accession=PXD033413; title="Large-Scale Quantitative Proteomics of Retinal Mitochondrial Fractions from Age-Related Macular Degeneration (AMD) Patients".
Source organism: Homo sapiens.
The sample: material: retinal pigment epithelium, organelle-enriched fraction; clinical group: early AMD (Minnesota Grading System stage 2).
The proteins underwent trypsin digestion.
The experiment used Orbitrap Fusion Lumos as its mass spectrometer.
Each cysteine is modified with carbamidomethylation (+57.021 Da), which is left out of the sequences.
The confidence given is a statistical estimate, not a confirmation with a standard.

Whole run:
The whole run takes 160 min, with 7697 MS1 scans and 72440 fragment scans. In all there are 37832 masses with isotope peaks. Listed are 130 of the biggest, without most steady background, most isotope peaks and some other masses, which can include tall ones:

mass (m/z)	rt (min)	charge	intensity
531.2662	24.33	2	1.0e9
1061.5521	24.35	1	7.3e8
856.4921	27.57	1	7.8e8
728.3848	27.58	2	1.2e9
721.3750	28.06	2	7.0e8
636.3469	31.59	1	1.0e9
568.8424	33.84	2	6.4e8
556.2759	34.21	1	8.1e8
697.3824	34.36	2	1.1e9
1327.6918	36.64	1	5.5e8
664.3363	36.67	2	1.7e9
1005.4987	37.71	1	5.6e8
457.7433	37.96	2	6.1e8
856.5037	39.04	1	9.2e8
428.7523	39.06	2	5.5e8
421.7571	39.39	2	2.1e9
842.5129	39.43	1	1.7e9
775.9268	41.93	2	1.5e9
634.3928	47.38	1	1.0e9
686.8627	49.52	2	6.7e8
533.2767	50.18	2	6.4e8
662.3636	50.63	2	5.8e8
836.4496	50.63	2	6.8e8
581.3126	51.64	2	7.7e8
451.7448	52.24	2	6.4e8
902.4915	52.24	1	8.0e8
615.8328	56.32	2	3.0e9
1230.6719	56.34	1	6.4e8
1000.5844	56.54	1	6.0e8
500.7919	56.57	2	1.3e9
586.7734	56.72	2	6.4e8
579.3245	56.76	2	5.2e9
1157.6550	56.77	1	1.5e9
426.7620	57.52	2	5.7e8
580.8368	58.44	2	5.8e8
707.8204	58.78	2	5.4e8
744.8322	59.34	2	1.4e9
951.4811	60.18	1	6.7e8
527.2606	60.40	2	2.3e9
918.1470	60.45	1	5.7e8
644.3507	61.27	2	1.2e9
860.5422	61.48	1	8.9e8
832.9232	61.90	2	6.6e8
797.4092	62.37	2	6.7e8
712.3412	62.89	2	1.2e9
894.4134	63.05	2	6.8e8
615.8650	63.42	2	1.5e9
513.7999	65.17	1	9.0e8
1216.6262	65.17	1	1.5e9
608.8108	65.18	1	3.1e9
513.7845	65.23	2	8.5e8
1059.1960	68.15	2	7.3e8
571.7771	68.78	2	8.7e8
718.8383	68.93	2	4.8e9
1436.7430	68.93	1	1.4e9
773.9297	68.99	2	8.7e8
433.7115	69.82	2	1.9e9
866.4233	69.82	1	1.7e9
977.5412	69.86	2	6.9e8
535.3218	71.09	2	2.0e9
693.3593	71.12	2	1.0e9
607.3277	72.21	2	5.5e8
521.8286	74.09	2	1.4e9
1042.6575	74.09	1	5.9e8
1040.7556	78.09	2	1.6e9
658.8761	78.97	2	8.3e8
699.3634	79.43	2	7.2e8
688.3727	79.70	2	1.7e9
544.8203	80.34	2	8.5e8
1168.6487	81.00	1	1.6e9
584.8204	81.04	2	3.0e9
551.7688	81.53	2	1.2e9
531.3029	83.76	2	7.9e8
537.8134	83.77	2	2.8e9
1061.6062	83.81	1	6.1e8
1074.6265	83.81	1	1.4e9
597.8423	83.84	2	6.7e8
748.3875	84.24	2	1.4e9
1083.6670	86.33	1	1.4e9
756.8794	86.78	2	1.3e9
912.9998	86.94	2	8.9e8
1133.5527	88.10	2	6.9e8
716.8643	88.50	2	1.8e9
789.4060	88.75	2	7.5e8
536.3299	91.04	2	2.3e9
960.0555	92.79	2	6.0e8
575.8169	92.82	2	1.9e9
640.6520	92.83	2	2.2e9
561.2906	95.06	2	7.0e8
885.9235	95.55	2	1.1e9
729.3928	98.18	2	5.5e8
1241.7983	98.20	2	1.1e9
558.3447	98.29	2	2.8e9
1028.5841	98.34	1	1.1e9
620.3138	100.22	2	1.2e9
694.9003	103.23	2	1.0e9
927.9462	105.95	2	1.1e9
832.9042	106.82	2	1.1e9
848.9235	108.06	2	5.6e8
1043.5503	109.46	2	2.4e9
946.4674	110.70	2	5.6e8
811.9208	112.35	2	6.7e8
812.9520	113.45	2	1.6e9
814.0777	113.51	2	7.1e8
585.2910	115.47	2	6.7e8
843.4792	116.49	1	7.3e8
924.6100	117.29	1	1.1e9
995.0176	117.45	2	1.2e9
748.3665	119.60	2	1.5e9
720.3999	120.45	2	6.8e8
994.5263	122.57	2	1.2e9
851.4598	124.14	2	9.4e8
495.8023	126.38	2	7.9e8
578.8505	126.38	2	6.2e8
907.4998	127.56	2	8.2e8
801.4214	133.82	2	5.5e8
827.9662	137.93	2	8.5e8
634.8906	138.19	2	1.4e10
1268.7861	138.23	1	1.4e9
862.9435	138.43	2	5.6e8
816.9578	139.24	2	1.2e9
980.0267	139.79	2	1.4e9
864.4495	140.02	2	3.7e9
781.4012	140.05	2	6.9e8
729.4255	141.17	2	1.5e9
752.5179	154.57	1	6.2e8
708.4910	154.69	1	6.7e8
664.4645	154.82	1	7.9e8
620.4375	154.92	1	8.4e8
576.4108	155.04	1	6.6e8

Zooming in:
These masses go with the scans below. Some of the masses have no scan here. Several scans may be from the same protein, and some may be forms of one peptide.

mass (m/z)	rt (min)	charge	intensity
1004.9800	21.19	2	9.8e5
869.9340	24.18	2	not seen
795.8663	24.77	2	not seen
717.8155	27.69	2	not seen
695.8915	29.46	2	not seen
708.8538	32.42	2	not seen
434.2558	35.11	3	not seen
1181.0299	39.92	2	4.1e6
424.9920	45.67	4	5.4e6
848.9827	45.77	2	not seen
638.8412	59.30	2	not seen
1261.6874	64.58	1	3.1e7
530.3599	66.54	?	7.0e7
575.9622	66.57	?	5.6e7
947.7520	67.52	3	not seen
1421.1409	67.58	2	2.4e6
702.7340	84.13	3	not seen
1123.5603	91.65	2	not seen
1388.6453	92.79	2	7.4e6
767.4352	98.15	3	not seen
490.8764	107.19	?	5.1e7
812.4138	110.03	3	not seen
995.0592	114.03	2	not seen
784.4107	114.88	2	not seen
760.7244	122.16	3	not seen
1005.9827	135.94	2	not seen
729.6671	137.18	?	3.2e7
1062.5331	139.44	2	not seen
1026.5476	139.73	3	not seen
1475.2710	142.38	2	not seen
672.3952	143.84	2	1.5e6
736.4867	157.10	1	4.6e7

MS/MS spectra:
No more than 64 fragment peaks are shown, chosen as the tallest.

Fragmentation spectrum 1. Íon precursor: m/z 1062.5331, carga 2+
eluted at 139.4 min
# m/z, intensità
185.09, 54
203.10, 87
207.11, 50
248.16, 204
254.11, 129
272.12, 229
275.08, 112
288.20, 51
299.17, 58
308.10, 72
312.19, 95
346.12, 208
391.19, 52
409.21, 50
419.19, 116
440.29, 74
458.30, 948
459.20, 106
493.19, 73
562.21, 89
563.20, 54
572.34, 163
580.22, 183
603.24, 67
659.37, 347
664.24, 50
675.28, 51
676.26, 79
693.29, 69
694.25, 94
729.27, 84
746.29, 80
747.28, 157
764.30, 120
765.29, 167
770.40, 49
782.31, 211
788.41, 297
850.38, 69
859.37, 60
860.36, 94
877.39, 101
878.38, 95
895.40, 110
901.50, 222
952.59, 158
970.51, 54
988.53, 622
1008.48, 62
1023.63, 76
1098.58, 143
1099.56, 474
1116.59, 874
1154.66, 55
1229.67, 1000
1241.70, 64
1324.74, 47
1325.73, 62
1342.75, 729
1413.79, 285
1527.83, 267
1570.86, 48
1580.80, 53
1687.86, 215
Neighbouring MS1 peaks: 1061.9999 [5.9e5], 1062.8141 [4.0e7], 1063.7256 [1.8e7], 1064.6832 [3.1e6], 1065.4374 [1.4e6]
Ion assignments: 185.09 b(2)-H2O, 203.10 b(2), 248.16 y(2), 272.12 b(3)-H2O, 275.08 CN internal, 299.17 NAL internal, 308.10 FC internal, 312.19 PLT internal, 346.12 CNA internal, 419.19 b(4)-H2O, 440.29 y(4)-H2O, 458.30 y(4), 459.20 CNAL internal, 493.19 FCNA internal, 572.34 y(5), 659.37 y(6), 694.25 b(6)-NH3, 764.30 b(7)-H2O, 765.29 b(7)-NH3, 770.40 y(7)-H2O, 782.31 b(7), 788.41 y(7), 877.39 b(8)-H2O, 895.40 b(8), 901.50 y(8), 988.53 y(9), 1008.48 b(9), 1098.58 y(10)-H2O, 1099.56 y(10)-NH3, 1116.59 y(10), 1229.67 y(11), 1324.74 y(12)-H2O, 1325.73 y(12)-NH3, 1342.75 y(12), 1413.79 y(13), 1527.83 y(14), 1687.86 y(15)
Ranking:
* TTSFCNALIQSLESNPLTK (confidence 99%)
Probably mixed in: LALQQDLTSMAPGLVIQAVR [z=2] - 952.59 y(9), 1023.63 y(10), 1241.70 y(12), 1570.86 y(15)

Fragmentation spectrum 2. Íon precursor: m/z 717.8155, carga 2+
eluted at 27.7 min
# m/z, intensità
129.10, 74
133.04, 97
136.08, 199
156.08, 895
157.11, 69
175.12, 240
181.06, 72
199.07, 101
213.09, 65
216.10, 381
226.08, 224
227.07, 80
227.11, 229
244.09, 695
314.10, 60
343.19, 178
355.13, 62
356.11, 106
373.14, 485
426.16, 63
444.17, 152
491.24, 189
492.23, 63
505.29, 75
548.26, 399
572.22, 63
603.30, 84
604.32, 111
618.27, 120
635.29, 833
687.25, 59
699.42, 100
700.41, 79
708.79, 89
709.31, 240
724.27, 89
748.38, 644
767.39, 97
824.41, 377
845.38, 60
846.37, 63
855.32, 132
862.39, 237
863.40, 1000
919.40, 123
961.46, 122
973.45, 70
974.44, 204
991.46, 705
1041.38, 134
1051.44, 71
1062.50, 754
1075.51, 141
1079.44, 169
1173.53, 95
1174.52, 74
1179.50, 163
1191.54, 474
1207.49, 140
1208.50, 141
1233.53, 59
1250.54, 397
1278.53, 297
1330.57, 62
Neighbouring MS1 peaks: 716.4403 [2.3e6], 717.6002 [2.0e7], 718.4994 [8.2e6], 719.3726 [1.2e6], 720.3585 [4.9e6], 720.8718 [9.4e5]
Ion assignments: 157.11 y(1)-H2O, 175.12 y(1), 216.10 a(2), 226.08 b(2)-H2O, 227.07 b(2)-NH3, 244.09 b(2), 355.13 b(3)-H2O, 356.11 b(3)-NH3, 373.14 b(3), 426.16 b(4)-H2O, 444.17 b(4), 491.24 y(4), 548.26 y(5), 618.27 y(6)-NH3, 635.29 y(6), 687.25 b(6), 709.31 precursor-NH3 2+, 748.38 y(7), 846.37 y(8)-NH3, 863.40 y(8), 973.45 y(9)-H2O, 974.44 y(9)-NH3, 991.46 y(9), 1062.50 y(10), 1173.53 y(11)-H2O, 1174.52 y(11)-NH3, 1191.54 y(11)
Ranking:
* NEEAQDLSGGMQR (confidence 99%)

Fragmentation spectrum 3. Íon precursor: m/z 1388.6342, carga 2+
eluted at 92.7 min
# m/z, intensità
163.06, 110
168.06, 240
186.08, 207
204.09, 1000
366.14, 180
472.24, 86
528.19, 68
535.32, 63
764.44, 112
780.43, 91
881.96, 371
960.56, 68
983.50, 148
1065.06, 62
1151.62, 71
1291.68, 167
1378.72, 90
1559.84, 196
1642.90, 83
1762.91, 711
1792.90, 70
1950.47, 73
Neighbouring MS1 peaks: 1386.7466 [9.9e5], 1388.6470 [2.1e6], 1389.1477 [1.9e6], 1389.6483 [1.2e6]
Ion assignments: 168.06 HexNAc-2H2O, 186.08 HexNAc-H2O, 204.09 HexNAc, 366.14 HexHexNAc, 472.24 b(5), 528.19 Hex2HexNAc, 535.32 y(4), 764.44 y(6), 780.43 Y0 2+, 881.96 Y1 2+, 983.50 Y2 2+, 1559.84 Y0, 1762.91 Y1
Ranking:
* TPSVSPN[+1216.4229]ITQLFQK (confidence 90%)

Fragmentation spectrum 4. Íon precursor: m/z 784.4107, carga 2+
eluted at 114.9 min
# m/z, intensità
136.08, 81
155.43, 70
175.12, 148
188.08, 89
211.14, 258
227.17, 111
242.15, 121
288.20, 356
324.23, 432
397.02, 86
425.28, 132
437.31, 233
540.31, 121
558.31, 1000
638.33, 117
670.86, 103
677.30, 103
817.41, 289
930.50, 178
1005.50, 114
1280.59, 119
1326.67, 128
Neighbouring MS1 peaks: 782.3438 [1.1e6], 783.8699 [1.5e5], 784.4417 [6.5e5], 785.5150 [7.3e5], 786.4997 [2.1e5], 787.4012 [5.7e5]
Ion assignments: 175.12 y(1), 242.15 b(2), 288.20 y(2), 638.33 b(6), 817.41 y(7), 930.50 y(8), 1326.67 y(12)
Ranking:
* LQTASHLSQQADLR (confidence 90%)

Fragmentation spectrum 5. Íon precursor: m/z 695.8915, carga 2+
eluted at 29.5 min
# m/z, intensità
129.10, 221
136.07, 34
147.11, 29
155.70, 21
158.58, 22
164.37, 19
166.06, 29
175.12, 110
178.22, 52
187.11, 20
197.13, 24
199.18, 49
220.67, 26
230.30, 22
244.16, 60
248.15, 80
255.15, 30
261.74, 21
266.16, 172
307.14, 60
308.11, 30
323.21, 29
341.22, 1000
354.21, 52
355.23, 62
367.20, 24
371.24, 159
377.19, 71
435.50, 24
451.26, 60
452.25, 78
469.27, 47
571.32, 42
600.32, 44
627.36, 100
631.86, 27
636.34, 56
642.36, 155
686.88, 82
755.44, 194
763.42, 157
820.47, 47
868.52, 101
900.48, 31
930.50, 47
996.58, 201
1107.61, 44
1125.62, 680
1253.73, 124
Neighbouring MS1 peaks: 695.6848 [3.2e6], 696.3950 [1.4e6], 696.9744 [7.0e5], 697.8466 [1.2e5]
Ion assignments: 175.12 y(1), 197.13 PV internal, 248.15 b(2)-H2O, 266.16 b(2), 354.21 y(3)-NH3, 355.23 QLL internal, 371.24 y(3), 377.19 b(3)-H2O, 571.32 y(5), 627.36 y(11) 2+, 636.34 b(5), 642.36 y(6), 686.88 precursor-H2O 2+, 755.44 y(7), 820.47 b(7), 868.52 y(8), 996.58 y(9), 1107.61 y(10)-H2O, 1125.62 y(10), 1253.73 y(11)
Ranking:
* HKEQLLAAEPVR (confidence 99%)

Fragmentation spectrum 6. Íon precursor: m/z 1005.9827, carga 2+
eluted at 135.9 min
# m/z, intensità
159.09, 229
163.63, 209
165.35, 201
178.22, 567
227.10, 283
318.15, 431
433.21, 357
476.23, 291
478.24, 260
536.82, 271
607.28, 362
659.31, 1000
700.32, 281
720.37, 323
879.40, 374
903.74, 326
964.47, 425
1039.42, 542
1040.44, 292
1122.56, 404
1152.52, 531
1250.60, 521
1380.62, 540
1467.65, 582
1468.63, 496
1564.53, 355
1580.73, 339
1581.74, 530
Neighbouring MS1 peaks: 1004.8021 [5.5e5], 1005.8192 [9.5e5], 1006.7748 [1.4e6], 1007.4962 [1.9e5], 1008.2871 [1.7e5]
Ion assignments: 227.10 PE internal, 318.15 b(3), 433.21 y(5), 659.31 y(7), 1039.42 y(10), 1380.62 y(13), 1467.65 y(14), 1580.73 y(15), 1581.74 y(15) M+1
Ranking:
* LM[+15.9949]GILSDLLCGYPEGGGSR (confidence 99%)

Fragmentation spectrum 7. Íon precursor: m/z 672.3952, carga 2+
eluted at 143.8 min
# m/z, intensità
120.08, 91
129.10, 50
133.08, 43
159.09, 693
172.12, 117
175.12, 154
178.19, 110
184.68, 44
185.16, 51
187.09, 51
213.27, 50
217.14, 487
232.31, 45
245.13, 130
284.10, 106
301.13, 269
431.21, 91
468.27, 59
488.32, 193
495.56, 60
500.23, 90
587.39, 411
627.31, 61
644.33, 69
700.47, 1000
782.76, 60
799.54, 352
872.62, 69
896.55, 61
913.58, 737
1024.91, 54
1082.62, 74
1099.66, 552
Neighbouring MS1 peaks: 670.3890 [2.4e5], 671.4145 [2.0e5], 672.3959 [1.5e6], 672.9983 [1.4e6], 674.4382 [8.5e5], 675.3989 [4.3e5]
Ion assignments: 159.09 imm(W), 175.12 y(1), 217.14 a(2), 245.13 b(2), 301.13 WN internal, 431.21 b(3), 488.32 y(4), 587.39 y(5), 644.33 b(5), 700.47 y(6), 799.54 y(7), 896.55 y(8)-NH3, 913.58 y(8), 1099.66 y(9)
Ranking:
* MLWNVIVSIIR (confidence 99%)

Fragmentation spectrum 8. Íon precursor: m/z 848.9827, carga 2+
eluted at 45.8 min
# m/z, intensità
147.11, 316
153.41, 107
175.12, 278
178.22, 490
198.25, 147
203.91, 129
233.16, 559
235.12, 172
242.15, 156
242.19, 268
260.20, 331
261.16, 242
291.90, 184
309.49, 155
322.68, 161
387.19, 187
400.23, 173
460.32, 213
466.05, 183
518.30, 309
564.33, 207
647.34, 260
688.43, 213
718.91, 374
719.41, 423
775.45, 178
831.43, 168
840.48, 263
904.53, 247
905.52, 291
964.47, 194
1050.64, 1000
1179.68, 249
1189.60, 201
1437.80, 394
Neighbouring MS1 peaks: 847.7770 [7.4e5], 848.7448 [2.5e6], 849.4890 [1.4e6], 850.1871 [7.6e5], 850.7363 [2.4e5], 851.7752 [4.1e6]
Ion assignments: 147.11 y(1), 233.16 a(2), 235.12 PH internal, 242.19 y(2)-H2O, 260.20 y(2), 261.16 b(2), 387.19 KEE internal, 460.32 y(4), 518.30 b(4), 647.34 b(5), 688.43 y(6), 718.91 y(12) 2+, 719.41 y(12) 2+ M+1, 775.45 y(13) 2+, 840.48 precursor-NH3 2+, 1050.64 y(9), 1179.68 y(10), 1437.80 b(12)
Ranking:
* FLKEEPHKLDSLLK (confidence 99%)

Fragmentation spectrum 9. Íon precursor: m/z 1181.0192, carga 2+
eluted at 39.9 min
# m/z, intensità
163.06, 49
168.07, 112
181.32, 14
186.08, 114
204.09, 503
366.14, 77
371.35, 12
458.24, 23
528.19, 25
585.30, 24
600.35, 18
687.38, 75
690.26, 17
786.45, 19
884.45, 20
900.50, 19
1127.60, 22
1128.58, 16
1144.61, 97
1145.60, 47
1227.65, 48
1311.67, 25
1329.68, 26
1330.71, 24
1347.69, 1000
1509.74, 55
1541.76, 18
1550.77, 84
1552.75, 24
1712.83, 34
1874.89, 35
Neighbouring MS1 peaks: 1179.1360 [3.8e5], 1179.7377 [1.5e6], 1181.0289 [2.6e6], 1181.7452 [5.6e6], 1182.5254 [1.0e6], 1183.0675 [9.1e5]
Ion assignments: 168.07 HexNAc-2H2O, 186.08 HexNAc-H2O, 204.09 HexNAc, 366.14 HexHexNAc, 458.24 b(4), 528.19 Hex2HexNAc, 600.35 y(6), 687.38 y(7), 786.45 y(8), 900.50 y(9), 1144.61 Y0, 1347.69 Y1, 1550.77 Y2, 1712.83 Y3, 1874.89 Y4
Ranking:
* IMN[+1216.4229]VSGGPITR (confidence 90%)

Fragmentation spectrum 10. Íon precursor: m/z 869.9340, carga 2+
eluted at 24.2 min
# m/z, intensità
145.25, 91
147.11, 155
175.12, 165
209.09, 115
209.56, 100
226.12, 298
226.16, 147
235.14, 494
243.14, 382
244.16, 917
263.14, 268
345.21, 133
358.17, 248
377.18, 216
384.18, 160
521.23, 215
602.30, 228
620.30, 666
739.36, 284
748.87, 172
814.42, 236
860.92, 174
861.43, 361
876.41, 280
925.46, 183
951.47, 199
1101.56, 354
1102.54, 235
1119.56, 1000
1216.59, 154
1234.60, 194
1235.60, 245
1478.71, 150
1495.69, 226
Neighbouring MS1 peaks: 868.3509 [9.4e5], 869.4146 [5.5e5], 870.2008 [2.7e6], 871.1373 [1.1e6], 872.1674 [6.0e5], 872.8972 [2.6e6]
Ion assignments: 147.11 y(1), 226.16 y(2)-H2O, 235.14 a(2), 243.14 NK internal, 244.16 y(2), 263.14 b(2), 345.21 y(3), 358.17 NKD internal, 377.18 b(3), 521.23 YNKD internal, 602.30 b(5)-H2O, 620.30 b(5), 739.36 b(13)-H2O 2+, 814.42 y(7), 860.92 precursor-H2O 2+, 861.43 precursor-NH3 2+, 925.46 b(8), 951.47 y(8), 1101.56 y(10)-H2O, 1102.54 y(10)-NH3, 1119.56 y(10), 1216.59 y(11)-H2O, 1234.60 y(11), 1235.60 y(11) M+1, 1495.69 b(13)
Ranking:
* VYNKDPAHAFNHTPK (confidence 99%)

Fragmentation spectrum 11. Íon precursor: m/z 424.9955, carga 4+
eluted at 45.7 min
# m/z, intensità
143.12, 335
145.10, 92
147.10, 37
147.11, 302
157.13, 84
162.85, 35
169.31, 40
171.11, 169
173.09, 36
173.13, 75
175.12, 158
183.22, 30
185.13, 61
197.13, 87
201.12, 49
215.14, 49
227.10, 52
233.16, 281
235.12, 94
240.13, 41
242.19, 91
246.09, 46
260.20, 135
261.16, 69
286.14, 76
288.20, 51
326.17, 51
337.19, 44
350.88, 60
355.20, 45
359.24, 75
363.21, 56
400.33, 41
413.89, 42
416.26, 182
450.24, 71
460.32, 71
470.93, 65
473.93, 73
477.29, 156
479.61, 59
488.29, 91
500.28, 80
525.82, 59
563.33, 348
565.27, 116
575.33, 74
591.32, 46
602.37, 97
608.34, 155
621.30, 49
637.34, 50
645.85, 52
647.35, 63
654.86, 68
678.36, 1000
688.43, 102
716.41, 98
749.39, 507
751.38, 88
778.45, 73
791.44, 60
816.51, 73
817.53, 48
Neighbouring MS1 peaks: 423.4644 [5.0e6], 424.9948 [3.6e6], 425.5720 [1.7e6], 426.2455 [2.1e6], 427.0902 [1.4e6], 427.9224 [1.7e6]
The same neutral mass as scan 8, at another charge and at about the same time. The peaks in common include that scan's b(2), b(5), y(1), y(2), y(4) and y(6).
Ion assignments: 147.11 y(1), 233.16 a(2), 242.19 y(2)-H2O, 260.20 y(2), 261.16 b(2), 337.19 b(8) 3+, 350.88 y(9) 3+, 363.21 PHK internal, 460.32 y(4), 477.29 y(8) 2+, 479.61 y(12) 3+, 500.28 b(4)-H2O, 525.82 y(9) 2+, 575.33 y(5), 591.32 PHKLD internal, 645.85 y(11)-H2O 2+, 647.35 b(5), 654.86 y(11) 2+, 678.36 PHKLDS internal, 688.43 y(6), 816.51 y(7)
Ranking:
* FLKEEPHKLDSLLK (confidence 99%)

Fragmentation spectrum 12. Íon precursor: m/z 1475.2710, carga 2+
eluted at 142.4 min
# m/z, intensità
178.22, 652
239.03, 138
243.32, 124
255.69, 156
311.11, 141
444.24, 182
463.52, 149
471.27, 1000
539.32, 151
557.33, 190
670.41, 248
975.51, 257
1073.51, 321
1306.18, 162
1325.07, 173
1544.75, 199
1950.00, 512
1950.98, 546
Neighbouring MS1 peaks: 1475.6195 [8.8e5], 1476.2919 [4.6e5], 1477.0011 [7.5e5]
Ion assignments: 471.27 y(4), 539.32 b(6)-H2O, 557.33 b(6), 670.41 b(7), 975.51 y(18) 2+, 1073.51 y(10), 1950.00 y(18)
Ranking:
* LSTAIALIGCPPLVLLDEPTTGMDPQAR (confidence 60%)

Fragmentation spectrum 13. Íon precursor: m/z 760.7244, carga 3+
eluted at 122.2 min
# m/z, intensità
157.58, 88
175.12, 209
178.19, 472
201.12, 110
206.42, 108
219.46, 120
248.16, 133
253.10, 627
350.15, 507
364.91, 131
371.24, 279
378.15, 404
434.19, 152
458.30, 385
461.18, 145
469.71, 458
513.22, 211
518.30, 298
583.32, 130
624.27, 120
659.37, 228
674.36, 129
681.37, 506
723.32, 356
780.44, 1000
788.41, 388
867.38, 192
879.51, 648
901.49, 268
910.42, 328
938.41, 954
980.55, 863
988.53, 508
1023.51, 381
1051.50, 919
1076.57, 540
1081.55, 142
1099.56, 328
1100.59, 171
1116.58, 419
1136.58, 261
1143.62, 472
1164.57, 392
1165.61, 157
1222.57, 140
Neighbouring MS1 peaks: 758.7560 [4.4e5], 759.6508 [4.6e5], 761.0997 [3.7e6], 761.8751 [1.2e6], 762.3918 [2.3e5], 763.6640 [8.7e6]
Relative to scan 1, this peptide measures about 156.10 Da heavier. Recurring here: that scan's y(2), y(4), y(6), y(7), y(8), y(9) and y(10). Moved by the same mass: that scan's b(7) to 938.41 (b(8) here), b(8) to 1051.50 (b(9) here), b(9) to 1164.57 (b(10) here).
Ion assignments: 248.16 y(2), 434.19 b(7) 2+, 458.30 y(4), 469.71 b(8) 2+, 659.37 y(6), 788.41 y(7), 867.38 b(7), 901.49 y(8), 910.42 a(8), 938.41 b(8), 988.53 y(9), 1051.50 b(9), 1099.56 y(10)-NH3, 1116.58 y(10), 1136.58 a(10), 1164.57 b(10)
Ranking:
* RTTSFCNALIQSLESNPLTK (confidence 99%)

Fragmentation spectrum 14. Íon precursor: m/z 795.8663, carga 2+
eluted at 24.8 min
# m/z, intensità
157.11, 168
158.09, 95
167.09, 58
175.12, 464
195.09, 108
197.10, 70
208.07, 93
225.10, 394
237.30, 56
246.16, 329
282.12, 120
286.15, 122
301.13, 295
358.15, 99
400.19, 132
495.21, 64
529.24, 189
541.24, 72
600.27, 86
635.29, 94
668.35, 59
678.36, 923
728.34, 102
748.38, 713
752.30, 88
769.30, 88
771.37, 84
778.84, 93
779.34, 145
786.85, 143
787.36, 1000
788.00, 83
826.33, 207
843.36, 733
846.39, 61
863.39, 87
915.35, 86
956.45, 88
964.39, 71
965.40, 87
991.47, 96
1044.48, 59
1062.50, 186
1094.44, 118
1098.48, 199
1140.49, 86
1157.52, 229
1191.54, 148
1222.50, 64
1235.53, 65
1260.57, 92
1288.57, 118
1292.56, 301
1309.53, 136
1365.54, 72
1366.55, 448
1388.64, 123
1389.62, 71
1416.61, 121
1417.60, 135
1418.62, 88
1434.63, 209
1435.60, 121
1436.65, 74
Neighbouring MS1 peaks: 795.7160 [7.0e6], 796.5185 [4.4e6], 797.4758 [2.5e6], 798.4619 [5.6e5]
Against scan 2, the neutral mass is about 156.10 Da heavier. Recurring here: scan 2's y(1), y(6), y(7), y(8), y(9), y(10) and y(11). Shifted by that mass: that scan's b(2) to 400.19 (b(3) here), b(3) to 529.24 (b(4) here), b(4) to 600.27 (b(5) here), b(6) to 843.36 (b(7) here).
Ion assignments: 157.11 y(1)-H2O, 158.09 y(1)-NH3, 175.12 y(1), 286.15 y(2)-NH3, 400.19 b(3), 529.24 b(4), 600.27 b(5), 635.29 y(6), 728.34 b(6), 748.38 y(7), 786.85 precursor-H2O 2+, 787.36 precursor-NH3 2+, 826.33 b(7)-NH3, 843.36 b(7), 863.39 y(8), 956.45 b(8), 991.47 y(9), 1044.48 y(10)-H2O, 1062.50 y(10), 1140.49 b(11)-NH3, 1157.52 b(11), 1191.54 y(11), 1260.57 a(12), 1288.57 b(12), 1416.61 b(13), 1417.60 y(13)-NH3, 1434.63 y(13)
Ranking:
* RNEEAQDLSGGMQR (confidence 99%)
Probably mixed in: YHGHSMSDPGVSYR [z=2] - 301.13 b(2), 358.15 b(3), 495.21 b(4), 678.36 y(6), 1098.48 y(10), 1292.56 y(12)

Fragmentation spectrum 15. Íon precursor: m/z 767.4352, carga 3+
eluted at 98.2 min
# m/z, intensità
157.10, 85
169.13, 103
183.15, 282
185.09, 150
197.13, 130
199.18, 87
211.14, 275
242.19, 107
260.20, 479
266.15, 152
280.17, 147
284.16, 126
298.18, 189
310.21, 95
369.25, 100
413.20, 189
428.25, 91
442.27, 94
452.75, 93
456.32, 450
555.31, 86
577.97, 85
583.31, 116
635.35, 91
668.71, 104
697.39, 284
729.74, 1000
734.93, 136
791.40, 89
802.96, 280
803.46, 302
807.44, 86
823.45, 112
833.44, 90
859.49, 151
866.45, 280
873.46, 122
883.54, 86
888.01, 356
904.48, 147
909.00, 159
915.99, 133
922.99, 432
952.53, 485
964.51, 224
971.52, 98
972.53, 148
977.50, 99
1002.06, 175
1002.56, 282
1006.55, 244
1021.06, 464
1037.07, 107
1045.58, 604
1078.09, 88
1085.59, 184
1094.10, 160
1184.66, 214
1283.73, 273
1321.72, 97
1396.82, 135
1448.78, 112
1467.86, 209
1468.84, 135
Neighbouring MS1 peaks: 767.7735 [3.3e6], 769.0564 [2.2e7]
Ion assignments: 157.10 GV internal, 169.13 VP-CO internal, 183.15 a(2), 185.09 PS internal, 197.13 VP internal, 211.14 b(2), 242.19 y(2)-H2O, 260.20 y(2), 266.15 PSV-H2O internal, 280.17 b(3)-H2O, 284.16 PSV internal, 298.18 b(3), 310.21 PVI internal, 413.20 PSVE internal, 442.27 y(8) 2+, 452.75 b(9) 2+, 456.32 y(4), 555.31 a(6), 583.31 b(6), 697.39 y(20) 3+, 729.74 y(21) 3+, 802.96 y(15) 2+, 803.46 y(15) 2+ M+1, 833.44 b(8), 859.49 y(16) 2+, 873.46 b(17) 2+, 883.54 y(8), 888.01 y(17) 2+, 904.48 b(9), 922.99 b(18) 2+, 952.53 y(18) 2+, 971.52 b(19) 2+, 1002.06 y(19) 2+, 1002.56 y(19) 2+ M+1, 1021.06 b(20) 2+, 1037.07 y(20)-NH3 2+, 1045.58 y(20) 2+, 1085.59 y(10), 1094.10 y(21) 2+, 1184.66 y(11), 1283.73 y(12), 1396.82 y(13), 1467.86 y(14)
Ranking:
* LPSVEGLHAIVVSDRDGVPVIK (confidence 99%)

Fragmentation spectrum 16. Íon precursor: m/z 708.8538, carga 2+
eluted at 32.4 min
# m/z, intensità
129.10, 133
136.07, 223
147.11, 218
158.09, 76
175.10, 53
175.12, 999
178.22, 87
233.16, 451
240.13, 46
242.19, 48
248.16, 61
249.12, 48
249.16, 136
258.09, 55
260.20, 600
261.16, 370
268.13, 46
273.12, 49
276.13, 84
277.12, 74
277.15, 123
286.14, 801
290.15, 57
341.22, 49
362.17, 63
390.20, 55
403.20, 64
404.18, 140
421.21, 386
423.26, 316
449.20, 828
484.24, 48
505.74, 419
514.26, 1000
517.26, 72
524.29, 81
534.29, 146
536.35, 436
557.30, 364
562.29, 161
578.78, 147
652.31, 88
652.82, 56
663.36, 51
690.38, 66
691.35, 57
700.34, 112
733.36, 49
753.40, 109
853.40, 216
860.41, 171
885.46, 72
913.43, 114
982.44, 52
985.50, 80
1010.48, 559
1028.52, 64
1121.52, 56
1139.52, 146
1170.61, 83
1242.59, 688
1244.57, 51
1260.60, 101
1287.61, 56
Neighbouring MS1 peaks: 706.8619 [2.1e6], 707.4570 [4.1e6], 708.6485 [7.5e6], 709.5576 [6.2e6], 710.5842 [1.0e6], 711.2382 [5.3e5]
Ion assignments: 158.09 y(1)-NH3, 175.12 y(1), 233.16 a(2), 249.12 FE-CO internal, 258.09 PC internal, 261.16 b(2), 273.12 y(2)-NH3, 277.12 FE internal, 286.14 AVD internal, 290.15 y(2), 390.20 b(3), 505.74 b(9)-H2O 2+, 514.26 y(9) 2+, 557.30 y(5), 578.78 y(10) 2+, 652.31 y(11) 2+, 700.34 precursor-NH3 2+, 753.40 y(7)-NH3, 860.41 b(7), 913.43 y(8)-NH3, 1010.48 b(9)-H2O, 1028.52 b(9), 1139.52 y(10)-NH3, 1242.59 b(11)
Ranking:
* IFEPCGRPAVDR (confidence 99%)

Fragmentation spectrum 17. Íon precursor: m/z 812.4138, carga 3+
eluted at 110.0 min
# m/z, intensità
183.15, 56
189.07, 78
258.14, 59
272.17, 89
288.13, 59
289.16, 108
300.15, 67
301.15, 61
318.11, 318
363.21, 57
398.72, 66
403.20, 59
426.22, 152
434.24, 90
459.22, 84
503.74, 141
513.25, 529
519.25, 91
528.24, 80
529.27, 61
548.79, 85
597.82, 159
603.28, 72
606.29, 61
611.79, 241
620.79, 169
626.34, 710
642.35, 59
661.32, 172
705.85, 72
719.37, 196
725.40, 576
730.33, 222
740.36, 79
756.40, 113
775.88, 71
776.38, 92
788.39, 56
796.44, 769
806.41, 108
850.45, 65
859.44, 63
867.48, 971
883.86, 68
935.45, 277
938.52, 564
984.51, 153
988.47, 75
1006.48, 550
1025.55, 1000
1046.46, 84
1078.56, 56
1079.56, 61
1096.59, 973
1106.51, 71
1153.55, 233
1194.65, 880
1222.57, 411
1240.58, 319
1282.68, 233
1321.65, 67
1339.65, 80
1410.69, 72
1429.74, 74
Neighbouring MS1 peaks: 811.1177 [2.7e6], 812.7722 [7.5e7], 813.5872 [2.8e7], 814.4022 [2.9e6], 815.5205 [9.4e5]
Ion assignments: 258.14 SVA internal, 289.16 y(2), 301.15 ASAA internal, 363.21 y(6) 2+, 398.72 y(7) 2+, 426.22 y(3), 434.24 y(8) 2+, 459.22 b(8)-H2O 2+, 503.74 b(9) 2+, 513.25 y(4), 519.25 b(4), 548.79 y(11) 2+, 606.29 b(5), 611.79 b(11)-H2O 2+, 620.79 b(11) 2+, 626.34 y(5), 661.32 b(12)-H2O 2+, 705.85 b(13) 2+, 719.37 b(6), 725.40 y(6), 740.36 b(14)-H2O 2+, 775.88 b(15)-H2O 2+, 776.38 b(15)-H2O 2+ M+1, 788.39 b(7)-H2O, 796.44 y(7), 806.41 b(7), 850.45 y(8)-NH3, 867.48 y(8), 935.45 b(8), 938.52 y(9), 988.47 b(9)-H2O, 1006.48 b(9), 1025.55 y(10), 1079.56 y(11)-NH3, 1096.59 y(11), 1153.55 b(10), 1222.57 b(11)-H2O, 1240.58 b(11), 1282.68 y(13), 1321.65 b(12)-H2O, 1339.65 b(12), 1410.69 b(13), 1429.74 y(14)
Ranking:
* KNFESLSEAFSVASAAAVLSHNR (confidence 99%)
Probably mixed in: MGELPLDINIQEPR [z=2] - 189.07 b(2), 272.17 y(2), 318.11 b(3), 529.27 y(4), 642.35 y(5), 756.40 y(6), 984.51 y(8), 1194.65 y(10)

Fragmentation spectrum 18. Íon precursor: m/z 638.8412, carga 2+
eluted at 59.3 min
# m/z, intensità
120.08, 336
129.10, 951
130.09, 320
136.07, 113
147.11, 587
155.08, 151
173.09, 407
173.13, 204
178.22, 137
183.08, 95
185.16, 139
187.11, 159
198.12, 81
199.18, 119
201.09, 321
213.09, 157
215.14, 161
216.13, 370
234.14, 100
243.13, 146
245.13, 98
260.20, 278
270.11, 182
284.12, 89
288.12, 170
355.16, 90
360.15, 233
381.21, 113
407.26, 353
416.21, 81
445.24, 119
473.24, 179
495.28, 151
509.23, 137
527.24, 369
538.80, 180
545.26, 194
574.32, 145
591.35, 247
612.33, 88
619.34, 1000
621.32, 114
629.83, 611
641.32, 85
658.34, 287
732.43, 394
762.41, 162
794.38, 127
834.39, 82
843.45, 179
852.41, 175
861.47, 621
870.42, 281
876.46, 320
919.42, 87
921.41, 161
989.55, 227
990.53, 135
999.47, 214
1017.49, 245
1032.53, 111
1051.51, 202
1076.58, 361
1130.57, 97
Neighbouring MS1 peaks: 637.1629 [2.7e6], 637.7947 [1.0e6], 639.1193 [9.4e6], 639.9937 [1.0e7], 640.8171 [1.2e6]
Ion assignments: 120.08 imm(F), 129.10 y(1)-H2O, 130.09 y(1)-NH3, 147.11 y(1), 173.09 a(2), 183.08 b(2)-H2O, 198.12 SK-H2O internal, 201.09 b(2), 213.09 PD internal, 215.14 EI-CO internal, 216.13 SK internal, 243.13 EI internal, 260.20 y(2), 270.11 b(3)-H2O, 288.12 b(3), 360.15 PDF internal, 407.26 y(3), 416.21 b(4), 473.24 IPDF internal, 495.28 y(8) 2+, 527.24 b(5)-H2O, 538.80 y(9) 2+, 545.26 b(5), 574.32 y(10) 2+, 619.34 y(5), 629.83 precursor-H2O 2+, 658.34 b(6), 732.43 y(6), 843.45 y(7)-H2O, 852.41 b(8)-H2O, 861.47 y(7), 870.42 b(8), 999.47 b(9)-H2O, 1017.49 b(9), 1130.57 b(10)
Ranking:
* EASKEIPDFLK (confidence 99%)
Probably mixed in: AESLNGNPLFSK [z=2] - 234.14 y(2), 381.21 y(3), 591.35 y(5), 762.41 y(7), 876.46 y(8)

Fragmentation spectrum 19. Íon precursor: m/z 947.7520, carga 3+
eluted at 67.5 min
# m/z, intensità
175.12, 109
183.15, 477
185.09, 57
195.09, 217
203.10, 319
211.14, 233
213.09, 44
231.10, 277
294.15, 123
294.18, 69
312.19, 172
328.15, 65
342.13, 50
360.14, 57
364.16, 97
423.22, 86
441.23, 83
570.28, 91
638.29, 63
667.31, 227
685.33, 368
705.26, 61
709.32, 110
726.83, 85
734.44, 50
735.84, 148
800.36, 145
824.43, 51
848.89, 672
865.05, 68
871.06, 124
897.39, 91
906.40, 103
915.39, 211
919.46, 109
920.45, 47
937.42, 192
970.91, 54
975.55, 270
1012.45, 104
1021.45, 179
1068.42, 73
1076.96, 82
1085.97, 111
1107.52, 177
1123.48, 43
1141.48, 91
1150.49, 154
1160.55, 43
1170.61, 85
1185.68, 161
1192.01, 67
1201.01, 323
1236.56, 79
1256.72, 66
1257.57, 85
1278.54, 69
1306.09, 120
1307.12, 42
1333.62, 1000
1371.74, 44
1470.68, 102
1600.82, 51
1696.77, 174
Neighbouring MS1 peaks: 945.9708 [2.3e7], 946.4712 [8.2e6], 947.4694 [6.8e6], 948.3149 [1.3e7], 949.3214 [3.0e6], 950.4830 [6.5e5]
Ion assignments: 175.12 y(1), 183.15 PL-CO internal, 203.10 a(2), 211.14 PL internal, 213.09 b(2)-H2O, 231.10 b(2), 294.18 PLT-H2O internal, 312.19 PLT internal, 328.15 b(3), 342.13 EDP internal, 360.14 TEE internal, 364.16 PEH internal, 423.22 b(4)-H2O, 441.23 b(4), 570.28 PLTEE internal, 667.31 y(11) 2+, 685.33 y(5), 726.83 y(12)-H2O 2+, 735.84 y(12) 2+, 800.36 b(7), 848.89 y(14) 2+, 871.06 y(22) 3+, 897.39 y(15)-H2O 2+, 906.40 y(15) 2+, 937.42 y(7), 1012.45 b(9)-H2O, 1021.45 b(18) 2+, 1076.96 y(18)-H2O 2+, 1085.97 y(18) 2+, 1107.52 y(9), 1141.48 y(19)-H2O 2+, 1150.49 y(19) 2+, 1192.01 y(20)-H2O 2+, 1201.01 y(20) 2+, 1236.56 y(10), 1306.09 y(22) 2+, 1333.62 y(11), 1470.68 y(12), 1696.77 y(14)
Ranking:
* TEPLTEETEDPEHPEGIHDSFFER (confidence 99%)

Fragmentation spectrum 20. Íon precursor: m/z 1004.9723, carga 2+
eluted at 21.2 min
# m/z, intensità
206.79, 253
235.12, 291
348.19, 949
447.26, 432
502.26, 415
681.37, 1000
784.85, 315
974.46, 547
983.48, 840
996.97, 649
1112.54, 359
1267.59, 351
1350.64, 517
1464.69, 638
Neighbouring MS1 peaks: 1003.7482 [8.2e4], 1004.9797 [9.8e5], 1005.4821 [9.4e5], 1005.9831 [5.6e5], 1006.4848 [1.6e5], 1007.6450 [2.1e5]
Ion assignments: 235.12 PH internal, 348.19 y(4), 447.26 y(5), 681.37 y(7), 1112.54 y(12), 1350.64 y(14)
Ranking:
* TTANRN[+0.9840]HTDSAGTPHVSGGK (confidence 45%)
* TTAN[+0.9840]RNHTDSAGTPHVSGGK (confidence 35%)

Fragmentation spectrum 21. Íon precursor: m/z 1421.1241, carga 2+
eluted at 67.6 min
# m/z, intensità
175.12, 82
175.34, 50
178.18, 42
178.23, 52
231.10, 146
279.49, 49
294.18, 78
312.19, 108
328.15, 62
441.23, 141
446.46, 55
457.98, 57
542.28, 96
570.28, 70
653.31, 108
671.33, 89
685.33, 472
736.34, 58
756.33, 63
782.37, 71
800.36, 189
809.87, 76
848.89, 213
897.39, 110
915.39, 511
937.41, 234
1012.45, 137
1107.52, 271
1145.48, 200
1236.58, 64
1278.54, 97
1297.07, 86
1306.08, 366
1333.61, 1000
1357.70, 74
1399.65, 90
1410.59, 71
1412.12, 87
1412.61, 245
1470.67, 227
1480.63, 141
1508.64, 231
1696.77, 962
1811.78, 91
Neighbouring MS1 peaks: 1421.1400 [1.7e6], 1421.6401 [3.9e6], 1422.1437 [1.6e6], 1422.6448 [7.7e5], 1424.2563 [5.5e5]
Same neutral mass as scan 19, in a different charge state and at about the same time. The peaks in common include that scan's y(5), y(7), y(9), y(11), y(12), y(14), y(14) 2+ and y(22) 2+.
Ion assignments: 175.12 y(1), 231.10 b(2), 294.18 PLT-H2O internal, 312.19 PLT internal, 328.15 b(3), 441.23 b(4), 542.28 b(5), 653.31 b(6)-H2O, 671.33 b(6), 685.33 y(5), 800.36 b(7), 848.89 y(14) 2+, 897.39 y(15)-H2O 2+, 937.41 y(7), 1012.45 b(9)-H2O, 1107.52 y(9), 1145.48 b(10), 1297.07 y(22)-H2O 2+, 1306.08 y(22) 2+, 1333.61 y(11), 1412.12 precursor-H2O 2+, 1412.61 precursor-NH3 2+, 1470.67 y(12), 1508.64 b(13), 1696.77 y(14), 1811.78 y(15)
Ranking:
* TEPLTEETEDPEHPEGIHDSFFER (confidence 99%)

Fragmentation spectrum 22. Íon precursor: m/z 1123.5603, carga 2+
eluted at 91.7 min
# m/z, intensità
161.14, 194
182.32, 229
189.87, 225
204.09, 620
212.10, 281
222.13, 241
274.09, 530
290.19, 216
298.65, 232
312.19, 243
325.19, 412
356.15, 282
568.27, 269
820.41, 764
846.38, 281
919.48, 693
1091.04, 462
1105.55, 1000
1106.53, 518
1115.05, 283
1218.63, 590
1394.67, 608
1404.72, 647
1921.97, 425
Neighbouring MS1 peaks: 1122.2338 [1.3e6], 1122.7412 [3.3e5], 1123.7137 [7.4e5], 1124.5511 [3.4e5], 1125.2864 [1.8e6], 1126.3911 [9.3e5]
Ion assignments: 212.10 b(2), 325.19 b(3), 820.41 y(7), 919.48 y(8), 1105.55 y(9), 1115.05 precursor-NH3 2+, 1218.63 y(10), 1404.72 y(11), 1921.97 y(16)
Ranking:
* NPLSTSNQWLWVSDDTVRK (confidence 90%)

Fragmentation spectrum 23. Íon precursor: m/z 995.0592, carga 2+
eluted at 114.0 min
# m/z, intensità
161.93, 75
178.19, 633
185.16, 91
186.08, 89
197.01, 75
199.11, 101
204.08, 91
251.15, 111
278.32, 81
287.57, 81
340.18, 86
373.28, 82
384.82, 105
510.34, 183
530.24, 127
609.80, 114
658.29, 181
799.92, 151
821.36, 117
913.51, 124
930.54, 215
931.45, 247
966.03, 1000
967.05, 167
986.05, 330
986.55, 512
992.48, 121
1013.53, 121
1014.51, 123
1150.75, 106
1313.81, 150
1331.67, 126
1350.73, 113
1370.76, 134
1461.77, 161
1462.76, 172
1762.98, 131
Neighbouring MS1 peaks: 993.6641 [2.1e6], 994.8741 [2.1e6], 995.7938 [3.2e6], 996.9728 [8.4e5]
Ion assignments: 199.11 a(2), 251.15 LH internal, 373.28 y(3), 510.34 y(4), 530.24 b(5)-H2O, 658.29 b(6)-H2O, 799.92 b(14)-H2O 2+, 821.36 b(7)-H2O, 913.51 b(16)-NH3 2+, 930.54 y(16) 2+, 986.05 precursor-H2O 2+, 986.55 precursor-NH3 2+, 1150.75 y(10), 1313.81 y(11), 1461.77 b(13)-H2O, 1462.76 b(13)-NH3
Ranking:
* EPPSHQYLSLTLLHLLK (confidence 90%)

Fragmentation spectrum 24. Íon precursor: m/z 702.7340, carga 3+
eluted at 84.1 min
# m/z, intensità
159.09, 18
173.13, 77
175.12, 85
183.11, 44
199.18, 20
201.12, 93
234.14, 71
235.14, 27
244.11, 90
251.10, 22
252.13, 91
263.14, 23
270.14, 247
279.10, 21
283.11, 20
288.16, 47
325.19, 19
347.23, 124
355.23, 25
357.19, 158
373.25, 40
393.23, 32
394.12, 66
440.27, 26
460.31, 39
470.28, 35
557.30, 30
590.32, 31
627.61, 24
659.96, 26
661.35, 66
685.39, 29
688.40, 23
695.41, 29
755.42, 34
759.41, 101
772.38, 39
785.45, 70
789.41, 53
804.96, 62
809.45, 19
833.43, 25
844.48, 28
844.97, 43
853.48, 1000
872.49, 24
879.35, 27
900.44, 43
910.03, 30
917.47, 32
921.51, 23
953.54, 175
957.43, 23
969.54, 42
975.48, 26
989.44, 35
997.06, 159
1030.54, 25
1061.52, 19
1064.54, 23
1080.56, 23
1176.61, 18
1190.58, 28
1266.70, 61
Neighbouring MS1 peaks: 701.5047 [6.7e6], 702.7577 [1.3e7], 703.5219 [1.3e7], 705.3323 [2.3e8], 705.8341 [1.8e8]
Ion assignments: 173.13 a(2), 175.12 y(1), 183.11 b(2)-H2O, 201.12 b(2), 270.14 b(3)-H2O, 288.16 b(3), 393.23 y(7) 2+, 688.40 y(6), 755.42 y(14) 2+, 785.45 y(7), 804.96 y(15) 2+, 844.48 y(16)-H2O 2+, 844.97 y(16)-NH3 2+, 853.48 y(16) 2+, 872.49 y(8), 910.03 y(17) 2+, 953.54 y(18) 2+, 969.54 y(9), 997.06 y(19) 2+, 1266.70 y(12)
Ranking:
* ISSLPVSRPISPSPSAILER (confidence 99%)

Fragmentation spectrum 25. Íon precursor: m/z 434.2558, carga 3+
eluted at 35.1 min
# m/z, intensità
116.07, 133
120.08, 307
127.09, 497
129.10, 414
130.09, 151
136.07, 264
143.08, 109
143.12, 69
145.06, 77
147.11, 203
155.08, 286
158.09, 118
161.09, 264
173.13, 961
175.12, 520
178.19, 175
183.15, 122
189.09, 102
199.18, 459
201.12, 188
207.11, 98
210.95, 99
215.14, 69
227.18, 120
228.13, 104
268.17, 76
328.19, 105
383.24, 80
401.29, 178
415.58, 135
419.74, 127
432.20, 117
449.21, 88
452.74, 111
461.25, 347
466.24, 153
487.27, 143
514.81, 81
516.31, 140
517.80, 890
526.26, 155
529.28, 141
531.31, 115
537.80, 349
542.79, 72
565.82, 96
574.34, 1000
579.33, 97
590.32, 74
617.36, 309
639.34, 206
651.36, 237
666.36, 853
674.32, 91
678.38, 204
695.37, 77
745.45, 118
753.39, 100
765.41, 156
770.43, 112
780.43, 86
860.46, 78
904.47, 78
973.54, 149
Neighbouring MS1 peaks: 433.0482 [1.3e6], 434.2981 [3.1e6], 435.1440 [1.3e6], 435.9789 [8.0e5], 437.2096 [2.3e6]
Ion assignments: 158.09 y(1)-NH3, 175.12 y(1), 199.18 a(2), 227.18 b(2), 401.29 y(3), 487.27 y(9) 2+, 516.31 y(4), 529.28 y(10)-NH3 2+, 537.80 y(10) 2+, 617.36 y(5), 745.45 y(6), 973.54 y(9)
Ranking:
* IITGGNKTDILR (confidence 99%)

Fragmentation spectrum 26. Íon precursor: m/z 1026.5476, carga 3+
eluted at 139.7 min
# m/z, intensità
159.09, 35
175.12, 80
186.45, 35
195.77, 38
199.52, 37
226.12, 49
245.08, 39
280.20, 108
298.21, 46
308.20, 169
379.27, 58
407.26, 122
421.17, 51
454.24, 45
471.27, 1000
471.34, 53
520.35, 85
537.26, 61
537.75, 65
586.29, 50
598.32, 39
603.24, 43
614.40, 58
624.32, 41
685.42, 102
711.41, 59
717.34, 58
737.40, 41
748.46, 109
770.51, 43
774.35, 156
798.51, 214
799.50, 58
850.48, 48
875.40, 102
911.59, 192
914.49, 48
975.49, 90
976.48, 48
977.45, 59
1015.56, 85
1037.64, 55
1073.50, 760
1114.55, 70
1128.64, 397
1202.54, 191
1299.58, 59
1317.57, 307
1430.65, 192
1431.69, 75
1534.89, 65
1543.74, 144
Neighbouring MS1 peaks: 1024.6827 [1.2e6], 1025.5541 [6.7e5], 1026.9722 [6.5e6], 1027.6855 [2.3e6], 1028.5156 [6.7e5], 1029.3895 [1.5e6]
Ion assignments: 175.12 y(1), 226.12 PQ internal, 245.08 DE internal, 298.21 IAL internal, 308.20 PPL internal, 407.26 PPLV internal, 454.24 y(4)-NH3, 471.27 y(4), 520.35 PPLVL internal, 537.26 y(10) 2+, 586.29 y(5), 603.24 PTTGMD internal, 614.40 b(6), 685.42 b(7), 717.34 y(6), 770.51 a(8), 774.35 y(7), 798.51 b(8), 875.40 y(8), 911.59 b(9), 975.49 y(18) 2+, 1073.50 y(10), 1128.64 b(11), 1202.54 y(11), 1299.58 y(12)-H2O, 1317.57 y(12), 1430.65 y(13), 1534.89 b(15), 1543.74 y(14)
Ranking:
* KLSTAIALIGCPPLVLLDEPTTGMDPQAR (confidence 99%)

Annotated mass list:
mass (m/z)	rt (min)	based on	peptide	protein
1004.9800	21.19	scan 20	TTANRN[+0.9840]HTDSAGTPHVSGGK (only a guess)	KIAA1217, if the peptide is right
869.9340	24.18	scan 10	VYNKDPAHAFNHTPK	KIAA1217
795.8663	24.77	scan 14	RNEEAQDLSGGMQR	ABCA4
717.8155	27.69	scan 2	NEEAQDLSGGMQR	ABCA4
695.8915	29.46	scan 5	HKEQLLAAEPVR	UBXN6
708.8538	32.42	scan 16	IFEPCGRPAVDR	ABCA4
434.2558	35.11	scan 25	IITGGNKTDILR	ABCA4
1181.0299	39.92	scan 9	IMN[+1216.4229]VSGGPITR	ABCA4
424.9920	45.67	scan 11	FLKEEPHKLDSLLK	KIAA1217
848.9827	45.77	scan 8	FLKEEPHKLDSLLK	KIAA1217
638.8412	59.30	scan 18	EASKEIPDFLK	ABCA4
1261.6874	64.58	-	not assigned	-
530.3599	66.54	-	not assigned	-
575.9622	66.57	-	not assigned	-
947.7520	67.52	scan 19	TEPLTEETEDPEHPEGIHDSFFER	ABCA4
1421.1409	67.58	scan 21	TEPLTEETEDPEHPEGIHDSFFER	ABCA4
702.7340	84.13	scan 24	ISSLPVSRPISPSPSAILER	KIAA1217
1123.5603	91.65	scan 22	NPLSTSNQWLWVSDDTVRK	USP30
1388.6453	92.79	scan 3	TPSVSPN[+1216.4229]ITQLFQK	ABCA4
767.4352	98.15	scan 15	LPSVEGLHAIVVSDRDGVPVIK	LAMTOR3
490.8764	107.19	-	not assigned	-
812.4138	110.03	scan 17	KNFESLSEAFSVASAAAVLSHNR	RPN2
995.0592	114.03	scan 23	EPPSHQYLSLTLLHLLK	USP30
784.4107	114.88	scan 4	LQTASHLSQQADLR	RPN2
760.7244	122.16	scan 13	RTTSFCNALIQSLESNPLTK	ABCA4
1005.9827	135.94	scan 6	LM[+15.9949]GILSDLLCGYPEGGGSR	ABCA4
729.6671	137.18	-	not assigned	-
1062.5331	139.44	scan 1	TTSFCNALIQSLESNPLTK	ABCA4
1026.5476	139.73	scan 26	KLSTAIALIGCPPLVLLDEPTTGMDPQAR	ABCA4
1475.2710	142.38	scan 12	LSTAIALIGCPPLVLLDEPTTGMDPQAR (uncertain)	ABCA4, if the peptide is right
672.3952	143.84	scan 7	MLWNVIVSIIR	ABCA4
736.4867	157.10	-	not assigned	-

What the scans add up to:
- Scans 1, 2, 3, 6, 7, 9, 13, 14, 16, 18, 19, 21, 25 and 26: 13 peptides of Retinal-specific phospholipid-transporting ATPase ABCA4 (ABCA4, P78363). These scans cover residues 315-333, 365-384, 897-920, 937-948, 1055-1068, 1463-1476, 1586-1607, 1928-1939, 2078-2106 and 2108-2118 of its 2273 residues. Scan 12 may belong here too.
- Scans 4 and 17: 2 peptides of Dolichyl-diphosphooligosaccharide--protein glycosyltransferase subunit 2 (RPN2, P04844). These scans cover residues 165-178 and 244-266 of its 631 residues.
- Scans 8, 10, 11 and 24: 3 peptides of Sickle tail protein homolog (KIAA1217, Q5T5P2). These scans cover residues 261-275, 351-370 and 792-805 of its 1943 residues. Scan 20 may belong here too.
- Scans 22 and 23: 2 peptides of Ubiquitin carboxyl-terminal hydrolase 30 (USP30, Q70CQ3). These scans cover residues 109-125 and 465-483 of its 517 residues.